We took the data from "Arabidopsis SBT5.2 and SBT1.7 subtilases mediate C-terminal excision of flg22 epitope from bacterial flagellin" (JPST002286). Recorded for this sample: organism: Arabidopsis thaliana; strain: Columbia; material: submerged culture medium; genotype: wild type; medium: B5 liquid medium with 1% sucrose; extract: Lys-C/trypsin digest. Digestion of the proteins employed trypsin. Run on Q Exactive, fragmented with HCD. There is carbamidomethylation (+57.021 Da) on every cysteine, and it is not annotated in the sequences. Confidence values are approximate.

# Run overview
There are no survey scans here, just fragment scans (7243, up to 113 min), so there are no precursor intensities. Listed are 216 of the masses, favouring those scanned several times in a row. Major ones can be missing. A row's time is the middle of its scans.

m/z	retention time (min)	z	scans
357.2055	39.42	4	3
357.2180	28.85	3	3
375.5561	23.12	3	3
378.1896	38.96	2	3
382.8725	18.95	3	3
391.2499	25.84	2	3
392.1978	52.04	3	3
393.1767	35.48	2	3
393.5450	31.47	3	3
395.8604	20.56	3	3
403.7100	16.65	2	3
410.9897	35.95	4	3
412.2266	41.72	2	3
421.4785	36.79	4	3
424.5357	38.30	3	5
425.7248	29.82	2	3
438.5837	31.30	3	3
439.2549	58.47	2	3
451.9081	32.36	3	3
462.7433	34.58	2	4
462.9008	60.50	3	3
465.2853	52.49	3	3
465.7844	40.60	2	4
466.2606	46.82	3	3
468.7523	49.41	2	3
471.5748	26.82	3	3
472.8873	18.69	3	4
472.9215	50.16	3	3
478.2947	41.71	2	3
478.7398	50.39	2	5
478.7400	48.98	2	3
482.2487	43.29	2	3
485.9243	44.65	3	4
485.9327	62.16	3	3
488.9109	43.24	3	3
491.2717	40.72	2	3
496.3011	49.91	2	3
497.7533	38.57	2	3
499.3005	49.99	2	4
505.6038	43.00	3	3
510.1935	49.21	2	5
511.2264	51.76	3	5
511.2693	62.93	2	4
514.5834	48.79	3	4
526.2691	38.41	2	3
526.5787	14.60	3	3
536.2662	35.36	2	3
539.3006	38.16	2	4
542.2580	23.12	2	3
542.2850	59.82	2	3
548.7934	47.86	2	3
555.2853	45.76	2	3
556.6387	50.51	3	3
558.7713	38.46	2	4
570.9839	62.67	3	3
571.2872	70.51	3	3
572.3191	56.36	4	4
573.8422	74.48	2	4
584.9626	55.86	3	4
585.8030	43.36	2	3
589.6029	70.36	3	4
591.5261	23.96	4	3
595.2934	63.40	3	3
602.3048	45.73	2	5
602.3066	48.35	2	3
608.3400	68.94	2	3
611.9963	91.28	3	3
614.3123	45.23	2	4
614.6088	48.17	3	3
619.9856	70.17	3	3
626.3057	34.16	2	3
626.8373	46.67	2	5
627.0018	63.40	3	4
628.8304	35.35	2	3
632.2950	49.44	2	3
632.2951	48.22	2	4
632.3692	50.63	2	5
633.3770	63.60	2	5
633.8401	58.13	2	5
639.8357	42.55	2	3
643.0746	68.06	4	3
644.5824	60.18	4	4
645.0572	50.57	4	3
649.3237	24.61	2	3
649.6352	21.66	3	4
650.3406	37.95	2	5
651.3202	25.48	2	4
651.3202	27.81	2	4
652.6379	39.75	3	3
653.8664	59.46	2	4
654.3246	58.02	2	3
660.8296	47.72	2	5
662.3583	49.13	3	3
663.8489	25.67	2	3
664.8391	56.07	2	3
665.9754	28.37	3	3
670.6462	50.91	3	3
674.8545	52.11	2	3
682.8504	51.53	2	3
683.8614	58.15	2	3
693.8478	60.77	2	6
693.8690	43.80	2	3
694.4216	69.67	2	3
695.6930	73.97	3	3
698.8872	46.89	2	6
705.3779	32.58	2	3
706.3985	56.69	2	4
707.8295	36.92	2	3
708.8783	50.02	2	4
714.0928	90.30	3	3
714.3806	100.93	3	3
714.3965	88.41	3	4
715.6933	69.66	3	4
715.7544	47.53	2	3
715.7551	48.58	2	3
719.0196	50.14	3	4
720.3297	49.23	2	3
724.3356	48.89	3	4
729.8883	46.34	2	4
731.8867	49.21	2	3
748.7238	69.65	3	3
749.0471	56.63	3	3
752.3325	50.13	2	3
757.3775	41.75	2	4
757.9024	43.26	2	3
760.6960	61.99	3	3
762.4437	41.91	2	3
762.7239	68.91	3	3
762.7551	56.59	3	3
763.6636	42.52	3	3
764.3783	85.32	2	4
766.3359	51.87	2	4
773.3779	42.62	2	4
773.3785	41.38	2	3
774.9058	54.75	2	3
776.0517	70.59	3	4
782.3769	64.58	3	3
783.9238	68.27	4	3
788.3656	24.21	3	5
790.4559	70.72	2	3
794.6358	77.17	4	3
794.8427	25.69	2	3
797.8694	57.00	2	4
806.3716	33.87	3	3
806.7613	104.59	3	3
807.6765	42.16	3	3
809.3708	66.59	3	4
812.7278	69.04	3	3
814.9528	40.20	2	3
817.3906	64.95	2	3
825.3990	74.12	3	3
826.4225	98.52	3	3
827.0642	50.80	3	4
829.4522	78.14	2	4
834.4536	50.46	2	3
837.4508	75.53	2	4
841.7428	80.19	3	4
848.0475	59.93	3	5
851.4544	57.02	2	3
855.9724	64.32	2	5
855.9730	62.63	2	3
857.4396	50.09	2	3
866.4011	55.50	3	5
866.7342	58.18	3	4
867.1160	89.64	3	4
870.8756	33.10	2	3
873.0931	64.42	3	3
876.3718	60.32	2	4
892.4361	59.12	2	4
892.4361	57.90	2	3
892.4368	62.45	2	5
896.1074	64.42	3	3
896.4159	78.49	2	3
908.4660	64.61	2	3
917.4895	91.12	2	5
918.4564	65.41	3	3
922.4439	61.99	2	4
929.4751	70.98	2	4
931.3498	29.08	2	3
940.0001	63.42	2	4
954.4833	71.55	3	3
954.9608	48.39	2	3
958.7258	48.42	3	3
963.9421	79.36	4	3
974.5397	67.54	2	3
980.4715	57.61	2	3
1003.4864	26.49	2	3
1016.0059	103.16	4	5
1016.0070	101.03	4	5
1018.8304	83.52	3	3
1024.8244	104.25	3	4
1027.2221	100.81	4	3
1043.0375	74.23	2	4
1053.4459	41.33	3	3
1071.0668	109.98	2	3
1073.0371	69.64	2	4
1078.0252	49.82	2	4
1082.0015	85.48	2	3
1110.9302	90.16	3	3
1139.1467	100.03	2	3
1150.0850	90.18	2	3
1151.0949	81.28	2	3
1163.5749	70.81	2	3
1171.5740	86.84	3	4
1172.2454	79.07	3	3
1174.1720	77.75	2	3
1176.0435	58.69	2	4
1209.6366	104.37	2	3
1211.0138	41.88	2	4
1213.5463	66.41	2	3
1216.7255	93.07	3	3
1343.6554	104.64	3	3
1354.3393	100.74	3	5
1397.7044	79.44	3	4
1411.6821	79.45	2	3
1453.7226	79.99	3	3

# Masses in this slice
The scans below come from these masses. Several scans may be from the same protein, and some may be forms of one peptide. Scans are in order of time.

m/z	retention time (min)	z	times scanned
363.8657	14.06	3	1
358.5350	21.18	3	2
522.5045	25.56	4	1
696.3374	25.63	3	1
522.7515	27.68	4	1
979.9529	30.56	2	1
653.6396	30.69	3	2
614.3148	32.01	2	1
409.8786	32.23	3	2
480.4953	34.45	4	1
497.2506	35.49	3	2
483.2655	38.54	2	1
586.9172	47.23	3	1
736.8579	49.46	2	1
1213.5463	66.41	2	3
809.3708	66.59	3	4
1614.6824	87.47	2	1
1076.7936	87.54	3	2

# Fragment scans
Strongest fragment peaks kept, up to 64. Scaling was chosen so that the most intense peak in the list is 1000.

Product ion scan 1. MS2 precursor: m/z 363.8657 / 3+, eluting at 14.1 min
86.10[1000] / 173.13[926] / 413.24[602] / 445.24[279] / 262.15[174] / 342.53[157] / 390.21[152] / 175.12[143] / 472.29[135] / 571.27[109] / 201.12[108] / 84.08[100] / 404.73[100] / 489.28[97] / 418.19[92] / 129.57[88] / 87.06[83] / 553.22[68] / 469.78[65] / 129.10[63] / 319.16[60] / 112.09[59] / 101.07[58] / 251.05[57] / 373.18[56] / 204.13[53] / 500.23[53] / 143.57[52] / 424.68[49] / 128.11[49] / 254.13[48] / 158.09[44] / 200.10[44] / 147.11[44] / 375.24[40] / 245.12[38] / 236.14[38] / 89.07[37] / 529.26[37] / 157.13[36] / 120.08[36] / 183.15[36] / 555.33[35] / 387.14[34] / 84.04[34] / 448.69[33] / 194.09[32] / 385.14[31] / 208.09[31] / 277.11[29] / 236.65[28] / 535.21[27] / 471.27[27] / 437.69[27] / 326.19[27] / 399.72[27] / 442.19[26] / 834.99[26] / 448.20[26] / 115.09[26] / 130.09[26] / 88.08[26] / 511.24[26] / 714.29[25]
Peaks accounted for:
immonium L/I	86.10
a2	173.13
y7-CH4SO^2	413.24
y7^2	445.24
y2	262.15
prec-CH4SO^3	342.53
y1	175.12
y4	472.29
b2	201.12
internal NRM[+15.9949]	418.19
immonium N	87.06
immonium R-NH3	112.09
y1-NH3	158.09
y3	375.24
y2-NH3	245.12
b4^2	236.14
y5-CH4SO	555.33
y4^2	236.65
b4	471.27
Proposed sequence: SINRM[+15.9949]PLSR (99%)

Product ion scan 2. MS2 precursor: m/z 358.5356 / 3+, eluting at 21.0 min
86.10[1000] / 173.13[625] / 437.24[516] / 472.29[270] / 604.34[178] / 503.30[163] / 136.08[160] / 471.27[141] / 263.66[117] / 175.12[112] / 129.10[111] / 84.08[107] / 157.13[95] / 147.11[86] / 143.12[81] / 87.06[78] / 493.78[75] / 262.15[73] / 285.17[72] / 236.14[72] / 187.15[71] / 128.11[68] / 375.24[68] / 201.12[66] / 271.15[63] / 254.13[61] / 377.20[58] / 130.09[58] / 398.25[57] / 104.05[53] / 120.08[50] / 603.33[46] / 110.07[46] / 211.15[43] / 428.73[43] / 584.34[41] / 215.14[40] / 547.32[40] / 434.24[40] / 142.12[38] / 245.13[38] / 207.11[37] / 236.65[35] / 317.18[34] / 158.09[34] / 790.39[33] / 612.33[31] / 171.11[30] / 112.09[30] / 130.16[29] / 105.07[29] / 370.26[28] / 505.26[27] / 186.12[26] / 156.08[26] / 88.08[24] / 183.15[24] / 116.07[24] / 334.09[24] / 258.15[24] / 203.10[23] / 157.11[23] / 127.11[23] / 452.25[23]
Compared with scan 1, this peptide measures about 15.99 Da lighter. Shared peaks include that scan's b2, b4, b4^2, y1, y2, y3, y4 and y4^2. Shifted by that mass, divided by the ion's charge: scan 1's y7^2 to 437.24.
Peaks accounted for:
immonium L/I	86.10
a2	173.13
y7^2	437.24
y4	472.29
b4	471.27
y1	175.12
immonium N	87.06
y8^2	493.78
y2	262.15
b4^2	236.14
y3	375.24
b2	201.12
internal NR	271.15
immonium M	104.05
y5	603.33
internal PL	211.15
y7-NH3^2	428.73
y2-NH3	245.13
y4^2	236.65
y1-NH3	158.09
immonium R-NH3	112.09
internal PL-CO	183.15
y1-H2O	157.11
Proposed sequence: SINRMPLSR (99%)

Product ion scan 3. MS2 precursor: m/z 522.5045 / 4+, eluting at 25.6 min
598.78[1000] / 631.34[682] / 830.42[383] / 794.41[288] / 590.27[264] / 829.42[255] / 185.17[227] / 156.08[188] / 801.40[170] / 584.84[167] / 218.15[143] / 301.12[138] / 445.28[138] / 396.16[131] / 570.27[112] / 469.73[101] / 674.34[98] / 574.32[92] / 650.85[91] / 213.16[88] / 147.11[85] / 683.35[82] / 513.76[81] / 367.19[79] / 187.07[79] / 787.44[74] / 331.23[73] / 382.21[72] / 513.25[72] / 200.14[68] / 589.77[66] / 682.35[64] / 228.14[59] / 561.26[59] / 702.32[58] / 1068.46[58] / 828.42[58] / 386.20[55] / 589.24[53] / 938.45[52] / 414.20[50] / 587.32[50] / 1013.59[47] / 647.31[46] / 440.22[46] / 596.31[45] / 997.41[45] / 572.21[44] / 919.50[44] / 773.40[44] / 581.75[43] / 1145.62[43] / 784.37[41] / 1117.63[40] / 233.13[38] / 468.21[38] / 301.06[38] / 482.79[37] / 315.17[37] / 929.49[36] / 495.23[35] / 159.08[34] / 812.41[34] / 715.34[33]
Peaks accounted for:
b11^2	598.78
y6	631.34
y7	794.41
b11-NH3^2	590.27
internal LV-CO	185.17
b7	801.40
y2	218.15
internal GEN	301.12
y4	445.28
internal HSNG	396.16
b10^2	570.27
b8^2	469.73
y5	574.32
internal LV	213.16
y1	147.11
internal AD	187.07
y3	331.23
b9^2	513.25
b2	200.14
b11-H2O^2	589.77
internal NL	228.14
b10-H2O^2	561.26
b6	702.32
b5	589.24
b8	938.45
b12^2	647.31
a7	773.40
b7-NH3	784.37
b3	315.17
internal AD-CO	159.08
Proposed sequence: KADCNLVHSNGPYGENLAK (99%)

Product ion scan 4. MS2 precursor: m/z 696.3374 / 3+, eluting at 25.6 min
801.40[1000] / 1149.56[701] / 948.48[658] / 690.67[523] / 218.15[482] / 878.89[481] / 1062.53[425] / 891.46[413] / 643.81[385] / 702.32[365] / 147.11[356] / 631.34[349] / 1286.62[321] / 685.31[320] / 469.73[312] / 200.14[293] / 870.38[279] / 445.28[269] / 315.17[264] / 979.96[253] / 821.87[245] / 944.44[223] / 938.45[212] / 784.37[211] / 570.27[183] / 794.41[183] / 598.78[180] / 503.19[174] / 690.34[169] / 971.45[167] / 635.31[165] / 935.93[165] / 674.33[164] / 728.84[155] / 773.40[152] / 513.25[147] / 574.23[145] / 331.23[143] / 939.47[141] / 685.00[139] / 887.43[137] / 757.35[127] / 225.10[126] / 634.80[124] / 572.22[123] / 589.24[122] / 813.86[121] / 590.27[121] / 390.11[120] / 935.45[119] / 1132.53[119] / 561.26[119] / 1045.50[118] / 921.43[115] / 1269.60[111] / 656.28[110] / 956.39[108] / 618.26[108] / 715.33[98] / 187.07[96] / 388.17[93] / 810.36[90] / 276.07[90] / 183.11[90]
The same neutral mass as scan 3, in a different charge state and at about the same time. The peaks in common include scan 3's b10^2, b11^2, y1, y2, y3, y4, y6 and y7.
Peaks accounted for:
b7	801.40
y11	1149.56
y9	948.48
prec-NH3^3	690.67
y2	218.15
b16^2	878.89
y10	1062.53
y8	891.46
y12^2	643.81
b6	702.32
y1	147.11
y6	631.34
y12	1286.62
b8^2	469.73
b2	200.14
b16-NH3^2	870.38
y4	445.28
b3	315.17
y18^2	979.96
b15^2	821.87
y17^2	944.44
b8	938.45
b7-NH3	784.37
b10^2	570.27
y7	794.41
b11^2	598.78
internal DCNL	503.19
prec-H2O^3	690.34
y18-NH3^2	971.45
y12-NH3^2	635.31
y17-NH3^2	935.93
b13^2	728.84
a7	773.40
b9^2	513.25
y3	331.23
b14^2	757.35
internal HS	225.10
y12-H2O^2	634.80
b5-NH3	572.22
b5	589.24
b11-NH3^2	590.27
internal DCN	390.11
y11-NH3	1132.53
b10-H2O^2	561.26
y10-NH3	1045.50
b8-NH3	921.43
y12-NH3	1269.60
internal AD	187.07
internal CNL	388.17
internal DC	276.07
b2-NH3	183.11
Proposed sequence: KADCNLVHSNGPYGENLAK (99%)

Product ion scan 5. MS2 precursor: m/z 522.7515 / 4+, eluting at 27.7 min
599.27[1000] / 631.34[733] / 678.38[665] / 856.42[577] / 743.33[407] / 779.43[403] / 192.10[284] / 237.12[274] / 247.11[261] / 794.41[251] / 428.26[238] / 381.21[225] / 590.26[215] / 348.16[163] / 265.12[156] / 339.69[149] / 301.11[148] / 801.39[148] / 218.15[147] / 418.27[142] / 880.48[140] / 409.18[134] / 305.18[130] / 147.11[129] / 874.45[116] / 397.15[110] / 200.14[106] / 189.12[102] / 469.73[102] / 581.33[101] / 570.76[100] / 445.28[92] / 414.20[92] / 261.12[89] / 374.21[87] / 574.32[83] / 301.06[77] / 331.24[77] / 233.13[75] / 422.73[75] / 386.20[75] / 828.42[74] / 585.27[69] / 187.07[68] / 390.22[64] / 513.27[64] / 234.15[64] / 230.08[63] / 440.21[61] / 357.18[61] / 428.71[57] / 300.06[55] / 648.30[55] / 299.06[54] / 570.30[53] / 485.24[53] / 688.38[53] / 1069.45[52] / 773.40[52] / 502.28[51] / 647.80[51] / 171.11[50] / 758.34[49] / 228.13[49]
Against scan 4, this peptide measures about 0.99 Da heavier. The peaks in common include scan 4's b7, b8^2, y1, y2, y3, y4, y6 and y7. Shifted by that mass, divided by the ion's charge: that scan's b10^2 to 570.76, b11^2 to 599.27.
Peaks accounted for:
b11^2	599.27
y6	631.34
y7	794.41
b11-H2O^2	590.26
internal GEN	301.11
b7	801.39
y2	218.15
y1	147.11
internal HSN[+0.9840]G	397.15
b2	200.14
b8^2	469.73
b10^2	570.76
y4	445.28
internal GENL	414.20
y5	574.32
y3	331.24
internal ENL	357.18
b12^2+i	648.30
a7	773.40
b12^2	647.80
Proposed sequence: KADCNLVHSN[+0.9840]GPYGENLAK (95%)

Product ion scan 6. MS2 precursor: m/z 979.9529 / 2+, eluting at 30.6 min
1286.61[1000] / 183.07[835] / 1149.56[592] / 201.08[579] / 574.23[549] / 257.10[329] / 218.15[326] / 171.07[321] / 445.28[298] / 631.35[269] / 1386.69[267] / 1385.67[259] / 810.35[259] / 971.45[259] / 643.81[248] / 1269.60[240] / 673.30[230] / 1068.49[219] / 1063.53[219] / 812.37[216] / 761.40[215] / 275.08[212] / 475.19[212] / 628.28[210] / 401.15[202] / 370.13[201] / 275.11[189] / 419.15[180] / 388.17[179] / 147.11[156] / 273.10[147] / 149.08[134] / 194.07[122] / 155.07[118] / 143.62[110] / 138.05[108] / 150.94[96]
Relative to scan 3, the neutral mass is about 128.10 Da lighter. Shared peaks include that scan's y1, y2, y4 and y6. Shifted by that mass: scan 3's b6 to 574.23 (b5 here), b7 to 673.30 (b6 here), b8 to 810.35 (b7 here).
Peaks accounted for:
y12	1286.61
y11	1149.56
b5	574.23
y2	218.15
y4	445.28
y6	631.35
y13	1385.67
b7	810.35
prec-NH3^2	971.45
y12^2	643.81
y12-NH3	1269.60
b6	673.30
internal CN	275.08
internal CNL	388.17
y1	147.11
Proposed sequence: ADCNLVHSNGPYGENLAK (90%)

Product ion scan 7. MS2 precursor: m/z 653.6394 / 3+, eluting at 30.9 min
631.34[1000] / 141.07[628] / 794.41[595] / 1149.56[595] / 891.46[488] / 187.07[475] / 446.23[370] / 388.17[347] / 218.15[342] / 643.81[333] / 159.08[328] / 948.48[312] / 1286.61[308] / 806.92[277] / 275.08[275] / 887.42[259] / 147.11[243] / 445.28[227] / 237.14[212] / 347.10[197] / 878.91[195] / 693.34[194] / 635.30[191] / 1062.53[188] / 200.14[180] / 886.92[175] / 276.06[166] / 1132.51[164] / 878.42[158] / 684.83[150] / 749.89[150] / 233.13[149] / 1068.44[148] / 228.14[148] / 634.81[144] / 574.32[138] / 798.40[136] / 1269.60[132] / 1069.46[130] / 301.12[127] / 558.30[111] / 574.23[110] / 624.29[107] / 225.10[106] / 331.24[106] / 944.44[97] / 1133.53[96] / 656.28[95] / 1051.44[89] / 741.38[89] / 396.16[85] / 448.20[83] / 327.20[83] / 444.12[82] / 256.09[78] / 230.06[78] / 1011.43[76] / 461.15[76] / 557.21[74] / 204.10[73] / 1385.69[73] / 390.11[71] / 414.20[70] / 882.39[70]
The same neutral mass as scan 6, at another charge and at about the same time. Shared peaks include scan 6's y1, y2, y4, y6, y11, y12, y12^2 and y13.
Peaks accounted for:
y6	631.34
y7	794.41
y11	1149.56
y8	891.46
b2	187.07
y8^2	446.23
internal CNL	388.17
y2	218.15
y12^2	643.81
a2	159.08
y9	948.48
y12	1286.61
y15^2	806.92
internal CN	275.08
y16^2+i	887.42
y1	147.11
y4	445.28
internal VH	237.14
b3	347.10
y13^2	693.34
y12-NH3^2	635.30
y10	1062.53
y2-H2O	200.14
y16^2	886.92
y16-NH3^2	878.42
y13-NH3^2	684.83
y14^2	749.89
b10	1068.44
internal NL	228.14
y12-H2O^2	634.81
y5	574.32
y15-NH3^2	798.40
y12-NH3	1269.60
internal GEN	301.12
b5	574.23
internal HS	225.10
y3	331.24
y17^2	944.44
b6-NH3	656.28
b10-NH3	1051.44
y14-NH3^2	741.38
internal HSNG	396.16
internal NLV	327.20
b4-NH3	444.12
b9	1011.43
b4	461.15
b5-NH3	557.21
y13	1385.69
internal DCN	390.11
internal GENL	414.20
Proposed sequence: ADCNLVHSNGPYGENLAK (99%)

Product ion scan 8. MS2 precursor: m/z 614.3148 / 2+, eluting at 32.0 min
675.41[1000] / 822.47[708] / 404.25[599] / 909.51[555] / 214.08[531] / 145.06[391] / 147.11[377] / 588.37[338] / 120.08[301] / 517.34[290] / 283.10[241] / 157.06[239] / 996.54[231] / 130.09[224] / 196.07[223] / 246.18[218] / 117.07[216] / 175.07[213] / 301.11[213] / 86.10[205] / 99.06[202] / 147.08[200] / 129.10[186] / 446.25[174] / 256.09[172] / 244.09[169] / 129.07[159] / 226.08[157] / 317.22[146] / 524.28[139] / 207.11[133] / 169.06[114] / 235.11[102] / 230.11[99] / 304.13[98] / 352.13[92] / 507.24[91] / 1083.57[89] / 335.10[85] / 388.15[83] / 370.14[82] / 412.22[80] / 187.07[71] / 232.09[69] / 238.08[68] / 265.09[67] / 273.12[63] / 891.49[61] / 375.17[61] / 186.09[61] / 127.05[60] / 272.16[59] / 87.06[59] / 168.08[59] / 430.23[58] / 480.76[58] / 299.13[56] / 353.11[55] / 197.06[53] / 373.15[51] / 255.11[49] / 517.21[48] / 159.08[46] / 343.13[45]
Peaks accounted for:
y7	675.41
y8	822.47
y4	404.25
y9	909.51
b3-H2O	214.08
b2	145.06
y1	147.11
y6	588.37
immonium F	120.08
y5	517.34
internal SS-H2O	157.06
y10	996.54
y1-NH3	130.09
y2	246.18
a2	117.07
internal SS	175.07
b4-H2O	301.11
immonium L/I	86.10
internal SS-CO	147.08
y1-H2O	129.10
y9-H2O^2	446.25
y3	317.22
internal SF-CO	207.11
internal SF	235.11
y11	1083.57
b5-H2O	388.15
b3	232.09
y9-H2O	891.49
b2-H2O	127.05
internal SAI	272.16
internal SA	159.08
Proposed sequence: GSSSSFSAISAVK (99%)

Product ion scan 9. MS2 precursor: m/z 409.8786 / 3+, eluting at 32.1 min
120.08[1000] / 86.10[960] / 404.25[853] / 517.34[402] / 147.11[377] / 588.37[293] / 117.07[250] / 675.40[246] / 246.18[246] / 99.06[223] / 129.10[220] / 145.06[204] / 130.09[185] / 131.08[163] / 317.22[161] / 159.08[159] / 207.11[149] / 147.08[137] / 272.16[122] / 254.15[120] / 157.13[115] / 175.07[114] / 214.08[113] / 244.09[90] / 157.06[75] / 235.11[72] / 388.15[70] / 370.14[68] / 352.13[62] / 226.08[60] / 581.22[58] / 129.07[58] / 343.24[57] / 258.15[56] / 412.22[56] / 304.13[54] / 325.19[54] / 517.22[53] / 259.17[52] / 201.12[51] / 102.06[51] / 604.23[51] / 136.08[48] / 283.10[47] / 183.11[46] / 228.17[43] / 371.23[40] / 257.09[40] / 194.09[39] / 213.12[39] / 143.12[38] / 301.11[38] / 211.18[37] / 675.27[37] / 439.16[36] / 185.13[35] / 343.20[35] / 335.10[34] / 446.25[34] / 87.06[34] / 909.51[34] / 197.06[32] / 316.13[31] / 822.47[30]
Same neutral mass as scan 8, at another charge and at about the same time. Shared peaks include scan 8's y2, y3, y4, y5, y6, y7, y8 and y9.
Peaks accounted for:
immonium F	120.08
immonium L/I	86.10
y4	404.25
y5	517.34
y1	147.11
y6	588.37
a2	117.07
y7	675.40
y2	246.18
y1-H2O	129.10
b2	145.06
y1-NH3	130.09
internal SA-CO	131.08
y3	317.22
internal SA	159.08
internal SF-CO	207.11
internal SS-CO	147.08
internal SAI	272.16
internal SAI-H2O	254.15
internal AI-CO	157.13
internal SS	175.07
b3-H2O	214.08
internal SS-H2O	157.06
internal SF	235.11
b5-H2O	388.15
internal SAV	258.15
y5^2	259.17
internal IS	201.12
internal IS-H2O	183.11
y2-H2O	228.17
internal ISAV	371.23
b4-H2O	301.11
internal AI	185.13
internal AISA	343.20
y9-H2O^2	446.25
y9	909.51
y8	822.47
Proposed sequence: GSSSSFSAISAVK (99%)

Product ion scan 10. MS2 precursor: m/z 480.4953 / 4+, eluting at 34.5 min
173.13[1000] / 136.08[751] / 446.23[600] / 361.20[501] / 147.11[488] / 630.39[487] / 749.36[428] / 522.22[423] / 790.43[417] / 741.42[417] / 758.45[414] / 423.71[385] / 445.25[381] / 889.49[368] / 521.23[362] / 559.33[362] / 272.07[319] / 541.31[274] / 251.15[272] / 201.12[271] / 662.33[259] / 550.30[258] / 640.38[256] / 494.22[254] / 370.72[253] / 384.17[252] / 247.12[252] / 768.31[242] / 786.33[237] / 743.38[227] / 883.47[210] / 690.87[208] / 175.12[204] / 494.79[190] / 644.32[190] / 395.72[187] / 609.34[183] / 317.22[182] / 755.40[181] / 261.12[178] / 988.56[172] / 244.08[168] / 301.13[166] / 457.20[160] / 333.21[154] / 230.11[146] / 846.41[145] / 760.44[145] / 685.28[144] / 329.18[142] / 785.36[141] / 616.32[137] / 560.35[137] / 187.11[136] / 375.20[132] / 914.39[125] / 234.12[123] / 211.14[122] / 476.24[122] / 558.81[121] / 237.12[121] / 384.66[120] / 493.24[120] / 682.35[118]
Peaks accounted for:
immonium Y	136.08
y1	147.11
b4-NH3	522.22
y6	790.43
y7^2	445.25
y7	889.49
b4-H2O	521.23
b2-NH3	272.07
y9-NH3^2	550.30
b3-H2O	384.17
b6-NH3	786.33
y11^2	690.87
y8^2	494.79
y6^2	395.72
y10^2	609.34
b4-H2O^2	261.12
y8	988.56
b7-H2O^2	457.20
y3	333.21
b5-NH3	685.28
b6-H2O	785.36
b7-NH3	914.39
prec-NH3^4	476.24
y9^2	558.81
y11-NH3^2	682.35
Proposed sequence: QCLHYTQVVWRDSVK (99%)
Further peaks fit a co-eluting peptide: SLQAIEGLK [z=2] - b2 201.12, y3 317.22, b3 329.18, y6 630.39, y7 758.45

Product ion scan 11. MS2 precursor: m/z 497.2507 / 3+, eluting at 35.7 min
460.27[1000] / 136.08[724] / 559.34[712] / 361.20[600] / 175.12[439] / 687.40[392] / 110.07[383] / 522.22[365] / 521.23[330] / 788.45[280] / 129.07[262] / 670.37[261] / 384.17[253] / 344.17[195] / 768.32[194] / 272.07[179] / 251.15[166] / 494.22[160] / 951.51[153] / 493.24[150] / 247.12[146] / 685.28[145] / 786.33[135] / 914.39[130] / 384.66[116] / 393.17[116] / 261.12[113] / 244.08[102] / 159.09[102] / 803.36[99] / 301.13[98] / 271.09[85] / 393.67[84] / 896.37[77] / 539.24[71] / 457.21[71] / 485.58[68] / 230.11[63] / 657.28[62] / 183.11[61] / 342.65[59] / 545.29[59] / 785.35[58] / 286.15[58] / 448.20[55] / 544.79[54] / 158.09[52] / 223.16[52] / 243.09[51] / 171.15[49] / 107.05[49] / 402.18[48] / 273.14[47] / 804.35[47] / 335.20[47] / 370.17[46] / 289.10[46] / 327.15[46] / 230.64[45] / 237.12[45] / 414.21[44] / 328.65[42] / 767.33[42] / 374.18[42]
Against scan 10, this peptide measures about 429.22 Da lighter. Moved by the same mass, divided by the ion's charge: scan 10's y6 to 361.20 (y2 here), y7 to 460.27 (y3 here), y7^2 to 230.64 (y3^2 here), y8 to 559.34 (y4 here).
Peaks accounted for:
y3	460.27
immonium Y	136.08
y4	559.34
y2	361.20
y1	175.12
y5	687.40
immonium H	110.07
b4-NH3	522.22
b4-H2O	521.23
y6	788.45
y5-NH3	670.37
b3-H2O	384.17
y2-NH3	344.17
b2-NH3	272.07
internal LH	251.15
y7	951.51
b5-NH3	685.28
b6-NH3	786.33
b7-NH3	914.39
b6-H2O^2	393.17
b4-H2O^2	261.12
immonium W	159.09
b6	803.36
internal HY	301.13
b2-H2O	271.09
b6-NH3^2	393.67
b4	539.24
b7-H2O^2	457.21
internal TQ	230.11
b5-H2O^2	342.65
y8^2+i	545.29
b6-H2O	785.35
internal VW	286.15
y8^2	544.79
y1-NH3	158.09
internal LH-CO	223.16
b3	402.18
internal HY-CO	273.14
b2	289.10
y3^2	230.64
internal LHY	414.21
a3	374.18
Proposed sequence: QCLHYTQVVWR (99%)

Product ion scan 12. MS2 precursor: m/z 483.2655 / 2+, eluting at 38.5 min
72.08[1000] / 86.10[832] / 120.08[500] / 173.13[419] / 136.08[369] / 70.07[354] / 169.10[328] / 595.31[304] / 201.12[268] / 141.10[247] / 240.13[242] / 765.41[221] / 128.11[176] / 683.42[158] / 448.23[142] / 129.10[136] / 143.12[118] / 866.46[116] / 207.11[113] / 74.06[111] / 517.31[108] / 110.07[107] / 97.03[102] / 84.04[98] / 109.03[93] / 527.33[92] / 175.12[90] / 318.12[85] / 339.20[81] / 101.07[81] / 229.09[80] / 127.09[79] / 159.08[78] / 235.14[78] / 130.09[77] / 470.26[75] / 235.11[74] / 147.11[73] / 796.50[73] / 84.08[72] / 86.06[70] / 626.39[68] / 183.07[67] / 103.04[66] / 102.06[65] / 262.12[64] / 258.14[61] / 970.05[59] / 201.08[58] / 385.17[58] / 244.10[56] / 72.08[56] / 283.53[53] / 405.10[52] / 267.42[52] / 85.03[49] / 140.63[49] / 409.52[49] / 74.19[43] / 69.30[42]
Peaks accounted for:
immonium V	72.08
immonium L/I	86.10
immonium F	120.08
a2	173.13
y4	595.31
b2	201.12
b3-H2O	240.13
y6	765.41
y3	448.23
y7	866.46
immonium T	74.06
y1	175.12
y2-NH3	318.12
internal TG	159.08
b3	258.14
Proposed sequence: VTGLFLCR (99%)

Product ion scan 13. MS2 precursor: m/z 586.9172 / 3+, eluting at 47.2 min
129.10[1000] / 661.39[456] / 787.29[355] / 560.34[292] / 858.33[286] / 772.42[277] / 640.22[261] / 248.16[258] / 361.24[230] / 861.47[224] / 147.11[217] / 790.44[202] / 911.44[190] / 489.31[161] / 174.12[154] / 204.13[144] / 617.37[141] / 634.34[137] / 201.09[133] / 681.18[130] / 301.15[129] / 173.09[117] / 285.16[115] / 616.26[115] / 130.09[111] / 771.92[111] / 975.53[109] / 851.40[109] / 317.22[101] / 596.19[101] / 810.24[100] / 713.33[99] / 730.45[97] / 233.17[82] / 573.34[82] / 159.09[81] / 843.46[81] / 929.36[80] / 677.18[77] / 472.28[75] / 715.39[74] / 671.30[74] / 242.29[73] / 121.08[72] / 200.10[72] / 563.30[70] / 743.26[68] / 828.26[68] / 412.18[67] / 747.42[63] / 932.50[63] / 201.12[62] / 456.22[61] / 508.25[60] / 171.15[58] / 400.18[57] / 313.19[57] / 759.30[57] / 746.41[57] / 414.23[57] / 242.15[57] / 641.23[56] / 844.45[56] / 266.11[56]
Peaks accounted for: none
Proposed sequence: no reliable match

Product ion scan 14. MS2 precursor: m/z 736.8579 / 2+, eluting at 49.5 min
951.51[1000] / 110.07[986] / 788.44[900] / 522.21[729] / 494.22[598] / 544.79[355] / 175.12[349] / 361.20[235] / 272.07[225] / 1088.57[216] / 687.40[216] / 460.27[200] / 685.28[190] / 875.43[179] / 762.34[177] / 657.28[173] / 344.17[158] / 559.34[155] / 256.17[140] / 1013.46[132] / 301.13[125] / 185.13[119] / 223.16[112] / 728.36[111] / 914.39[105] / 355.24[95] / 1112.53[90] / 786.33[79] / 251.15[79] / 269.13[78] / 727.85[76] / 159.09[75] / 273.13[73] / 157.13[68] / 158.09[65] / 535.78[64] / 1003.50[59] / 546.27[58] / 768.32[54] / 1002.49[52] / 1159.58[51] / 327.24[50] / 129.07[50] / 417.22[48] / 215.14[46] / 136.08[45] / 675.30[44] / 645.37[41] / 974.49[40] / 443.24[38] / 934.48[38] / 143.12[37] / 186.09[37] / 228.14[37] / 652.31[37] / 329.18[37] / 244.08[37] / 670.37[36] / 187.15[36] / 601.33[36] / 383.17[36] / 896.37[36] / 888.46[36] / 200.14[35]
Compared with scan 11, this peptide measures about 17.03 Da lighter. Recurring here: that scan's y1, y2, y3, y4, y5, y6, y7 and y8^2. Shifted by that mass: scan 11's b2 to 272.07, b4 to 522.21, b6 to 786.33.
Peaks accounted for:
y7	951.51
immonium H	110.07
y6	788.44
b4	522.21
a4	494.22
y8^2	544.79
y1	175.12
y2	361.20
b2	272.07
y8	1088.57
y5	687.40
y3	460.27
b5	685.28
a5	657.28
y2-NH3	344.17
y4	559.34
b8	1013.46
internal HY	301.13
internal LH-CO	223.16
b7	914.39
b9	1112.53
b6	786.33
internal LH	251.15
immonium W	159.09
internal HY-CO	273.13
y1-NH3	158.09
y8-H2O^2	535.78
b6-H2O	768.32
immonium Y	136.08
y3-NH3	443.24
y7-NH3	934.48
internal QV	228.14
internal TQV	329.18
a2	244.08
y5-NH3	670.37
y9^2	601.33
b7-H2O	896.37
internal QV-CO	200.14
Proposed sequence: [-17.0265]-QCLHYTQVVWR (99%)

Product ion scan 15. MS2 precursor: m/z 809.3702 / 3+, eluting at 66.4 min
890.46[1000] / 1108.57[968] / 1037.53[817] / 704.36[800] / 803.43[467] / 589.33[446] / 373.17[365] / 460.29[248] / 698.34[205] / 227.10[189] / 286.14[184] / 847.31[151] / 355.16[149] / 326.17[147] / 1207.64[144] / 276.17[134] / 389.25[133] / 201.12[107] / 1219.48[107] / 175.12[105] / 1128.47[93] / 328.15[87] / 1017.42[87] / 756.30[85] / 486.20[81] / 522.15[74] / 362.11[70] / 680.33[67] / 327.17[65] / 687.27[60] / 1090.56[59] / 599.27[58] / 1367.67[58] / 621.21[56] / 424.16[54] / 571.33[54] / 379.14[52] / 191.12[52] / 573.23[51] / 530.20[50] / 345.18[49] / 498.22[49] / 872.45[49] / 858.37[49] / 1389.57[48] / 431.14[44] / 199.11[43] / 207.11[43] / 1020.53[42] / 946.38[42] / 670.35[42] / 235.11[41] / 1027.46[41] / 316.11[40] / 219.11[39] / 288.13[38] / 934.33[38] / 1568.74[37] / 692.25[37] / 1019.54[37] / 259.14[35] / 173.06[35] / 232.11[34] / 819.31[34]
Peaks accounted for:
y8	890.46
y10	1108.57
y9	1037.53
y6	704.36
y7	803.43
y5	589.33
b4	373.17
y4	460.29
b7	698.34
internal PE	227.10
b3	286.14
b4-H2O	355.16
internal PEV	326.17
y11	1207.64
y2	276.17
y3	389.25
internal LS	201.12
b11	1219.48
y1	175.12
internal PEVC	486.20
internal CSNC	522.15
internal CSN	362.11
b7-H2O	680.33
y10-H2O	1090.56
b6	599.27
y12	1367.67
y5-H2O	571.33
internal AF-CO	191.12
internal PEVCS	573.23
a4	345.18
y8-H2O	872.45
b8	858.37
b13	1389.57
internal PE-CO	199.11
internal FS-CO	207.11
internal FS	235.11
internal DEA	316.11
internal AF	219.11
y14	1568.74
y2-NH3	259.14
b2	173.06
Proposed sequence: GDLSPEVCSNCVAFSVDEALTR (99%)

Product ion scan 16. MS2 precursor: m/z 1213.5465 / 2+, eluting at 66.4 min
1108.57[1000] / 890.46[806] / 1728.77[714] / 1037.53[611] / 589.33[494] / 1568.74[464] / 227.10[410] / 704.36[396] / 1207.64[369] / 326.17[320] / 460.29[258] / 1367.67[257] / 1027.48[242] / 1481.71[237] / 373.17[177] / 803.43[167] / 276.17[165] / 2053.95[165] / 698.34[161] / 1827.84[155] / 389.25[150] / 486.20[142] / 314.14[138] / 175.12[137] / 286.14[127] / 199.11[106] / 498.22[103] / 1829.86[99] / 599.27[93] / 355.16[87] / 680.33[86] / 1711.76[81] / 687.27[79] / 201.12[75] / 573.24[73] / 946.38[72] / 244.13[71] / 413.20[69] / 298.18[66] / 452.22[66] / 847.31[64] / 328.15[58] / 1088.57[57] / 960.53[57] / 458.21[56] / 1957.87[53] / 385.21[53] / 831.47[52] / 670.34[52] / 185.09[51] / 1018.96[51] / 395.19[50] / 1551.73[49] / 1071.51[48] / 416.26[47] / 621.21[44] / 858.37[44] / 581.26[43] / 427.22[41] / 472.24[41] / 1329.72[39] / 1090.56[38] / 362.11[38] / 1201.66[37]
Same neutral mass as scan 15, at another charge and at about the same time. Recurring here: scan 15's y6, y7, y8, y9, y10, y11, y12 and y14.
Peaks accounted for:
y10	1108.57
y8	890.46
y15	1728.77
y9	1037.53
y5	589.33
y14	1568.74
internal PE	227.10
y6	704.36
y11	1207.64
internal PEV	326.17
y4	460.29
y12	1367.67
y18^2	1027.48
y13	1481.71
b4	373.17
y7	803.43
y2	276.17
y18	2053.95
b7	698.34
y16	1827.84
y3	389.25
internal PEVC	486.20
internal SPE	314.14
y1	175.12
b3	286.14
internal PE-CO	199.11
b6	599.27
b4-H2O	355.16
b7-H2O	680.33
y15-NH3	1711.76
internal LS	201.12
internal PEVCS	573.24
internal DLSP	413.20
internal LSP	298.18
b5-H2O	452.22
a7	670.34
internal SP	185.09
y18-NH3^2	1018.96
b8	858.37
b6-H2O	581.26
internal LSPE	427.22
y10-H2O	1090.56
internal CSN	362.11
Proposed sequence: GDLSPEVCSNCVAFSVDEALTR (99%)

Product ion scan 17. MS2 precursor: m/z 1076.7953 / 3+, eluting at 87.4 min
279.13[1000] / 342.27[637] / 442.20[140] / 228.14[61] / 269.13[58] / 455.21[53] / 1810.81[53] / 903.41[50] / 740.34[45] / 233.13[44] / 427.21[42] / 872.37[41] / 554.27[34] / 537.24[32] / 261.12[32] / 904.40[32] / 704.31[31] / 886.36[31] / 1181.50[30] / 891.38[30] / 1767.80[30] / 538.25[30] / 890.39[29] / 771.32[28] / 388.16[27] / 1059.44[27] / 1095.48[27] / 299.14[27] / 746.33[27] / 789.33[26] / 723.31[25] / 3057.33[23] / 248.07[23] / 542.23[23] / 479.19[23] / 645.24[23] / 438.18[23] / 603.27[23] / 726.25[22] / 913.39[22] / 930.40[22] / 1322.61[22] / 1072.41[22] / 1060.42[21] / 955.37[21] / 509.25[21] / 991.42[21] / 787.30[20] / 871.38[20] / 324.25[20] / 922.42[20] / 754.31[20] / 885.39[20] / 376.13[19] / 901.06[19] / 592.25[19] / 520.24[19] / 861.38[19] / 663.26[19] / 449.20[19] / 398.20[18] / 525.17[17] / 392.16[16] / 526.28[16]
Peaks accounted for:
y2	279.13
y3	442.20
b2	228.14
internal PGN	269.13
internal PGNW	455.21
b7-H2O	872.37
internal PGNWV	554.27
y2-H2O	261.12
b6	704.31
b7	890.39
b3	388.16
b8-NH3	1059.44
internal NSP	299.14
internal NYNS	479.19
b10	1322.61
internal CTN	376.13
internal WWF	520.24
internal SCNY	525.17
internal NYN	392.16
Proposed sequence: VQCTNTWWFVSCNYNSPGNWVGEYPY (90%)

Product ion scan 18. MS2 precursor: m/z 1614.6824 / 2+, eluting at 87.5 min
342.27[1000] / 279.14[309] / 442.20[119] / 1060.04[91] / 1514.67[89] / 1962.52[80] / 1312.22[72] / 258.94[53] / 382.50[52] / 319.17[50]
Peaks accounted for:
y2	279.14
y3	442.20
Proposed sequence: VQCTNTWWFVSCNYNSPGNWVGEYPY (60%)

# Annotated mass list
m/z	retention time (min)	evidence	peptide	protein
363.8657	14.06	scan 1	SINRM[+15.9949]PLSR	CRK9
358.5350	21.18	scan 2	SINRMPLSR	CRK9
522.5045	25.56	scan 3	KADCNLVHSNGPYGENLAK	Pathogenesis-related protein 1 (Q9LPM7)
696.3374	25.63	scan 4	KADCNLVHSNGPYGENLAK	Pathogenesis-related protein 1 (Q9LPM7)
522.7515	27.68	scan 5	KADCNLVHSN[+0.9840]GPYGENLAK	Pathogenesis-related protein 1 (Q9LPM7)
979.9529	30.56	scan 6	ADCNLVHSNGPYGENLAK	Pathogenesis-related protein 1 (Q9LPM7)
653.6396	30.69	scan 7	ADCNLVHSNGPYGENLAK	Pathogenesis-related protein 1 (Q9LPM7)
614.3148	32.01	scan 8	GSSSSFSAISAVK	Pathogenesis-related protein 1 (Q9LPM7)
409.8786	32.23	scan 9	GSSSSFSAISAVK	Pathogenesis-related protein 1 (Q9LPM7)
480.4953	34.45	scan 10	QCLHYTQVVWRDSVK	Pathogenesis-related protein 1 (Q9LPM7)
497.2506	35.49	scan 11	QCLHYTQVVWR	Pathogenesis-related protein 1 (Q9LPM7)
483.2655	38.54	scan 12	VTGLFLCR	CRK9 (or a close relative)
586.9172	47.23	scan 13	no label	-
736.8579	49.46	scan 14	[-17.0265]-QCLHYTQVVWR	Pathogenesis-related protein 1 (Q9LPM7)
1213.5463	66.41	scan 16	GDLSPEVCSNCVAFSVDEALTR	CRK9
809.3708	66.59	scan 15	GDLSPEVCSNCVAFSVDEALTR	CRK9
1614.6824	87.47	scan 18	VQCTNTWWFVSCNYNSPGNWVGEYPY (uncertain)	Pathogenesis-related protein 1 (Q9LPM7), if the peptide is right
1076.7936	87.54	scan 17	VQCTNTWWFVSCNYNSPGNWVGEYPY	Pathogenesis-related protein 1 (Q9LPM7)

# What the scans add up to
- Scans 1, 2, 12, 15 and 16: 3 peptides of Putative cysteine-rich receptor-like protein kinase 9 (CRK9, O65469, Arabidopsis thaliana). These scans cover residues 79-108 and 217-225 of its 265 residues. 1 of the peptides could also come from a close relative.
- Scans 3, 4, 5, 6, 7, 8, 9, 10, 11, 14 and 17: 6 peptides of Pathogenesis-related protein 1 (At1g50060, Q9LPM7, Arabidopsis thaliana). These scans cover residues 64-95, 116-130 and 136-161 of its 161 residues. Scan 18 may belong here too.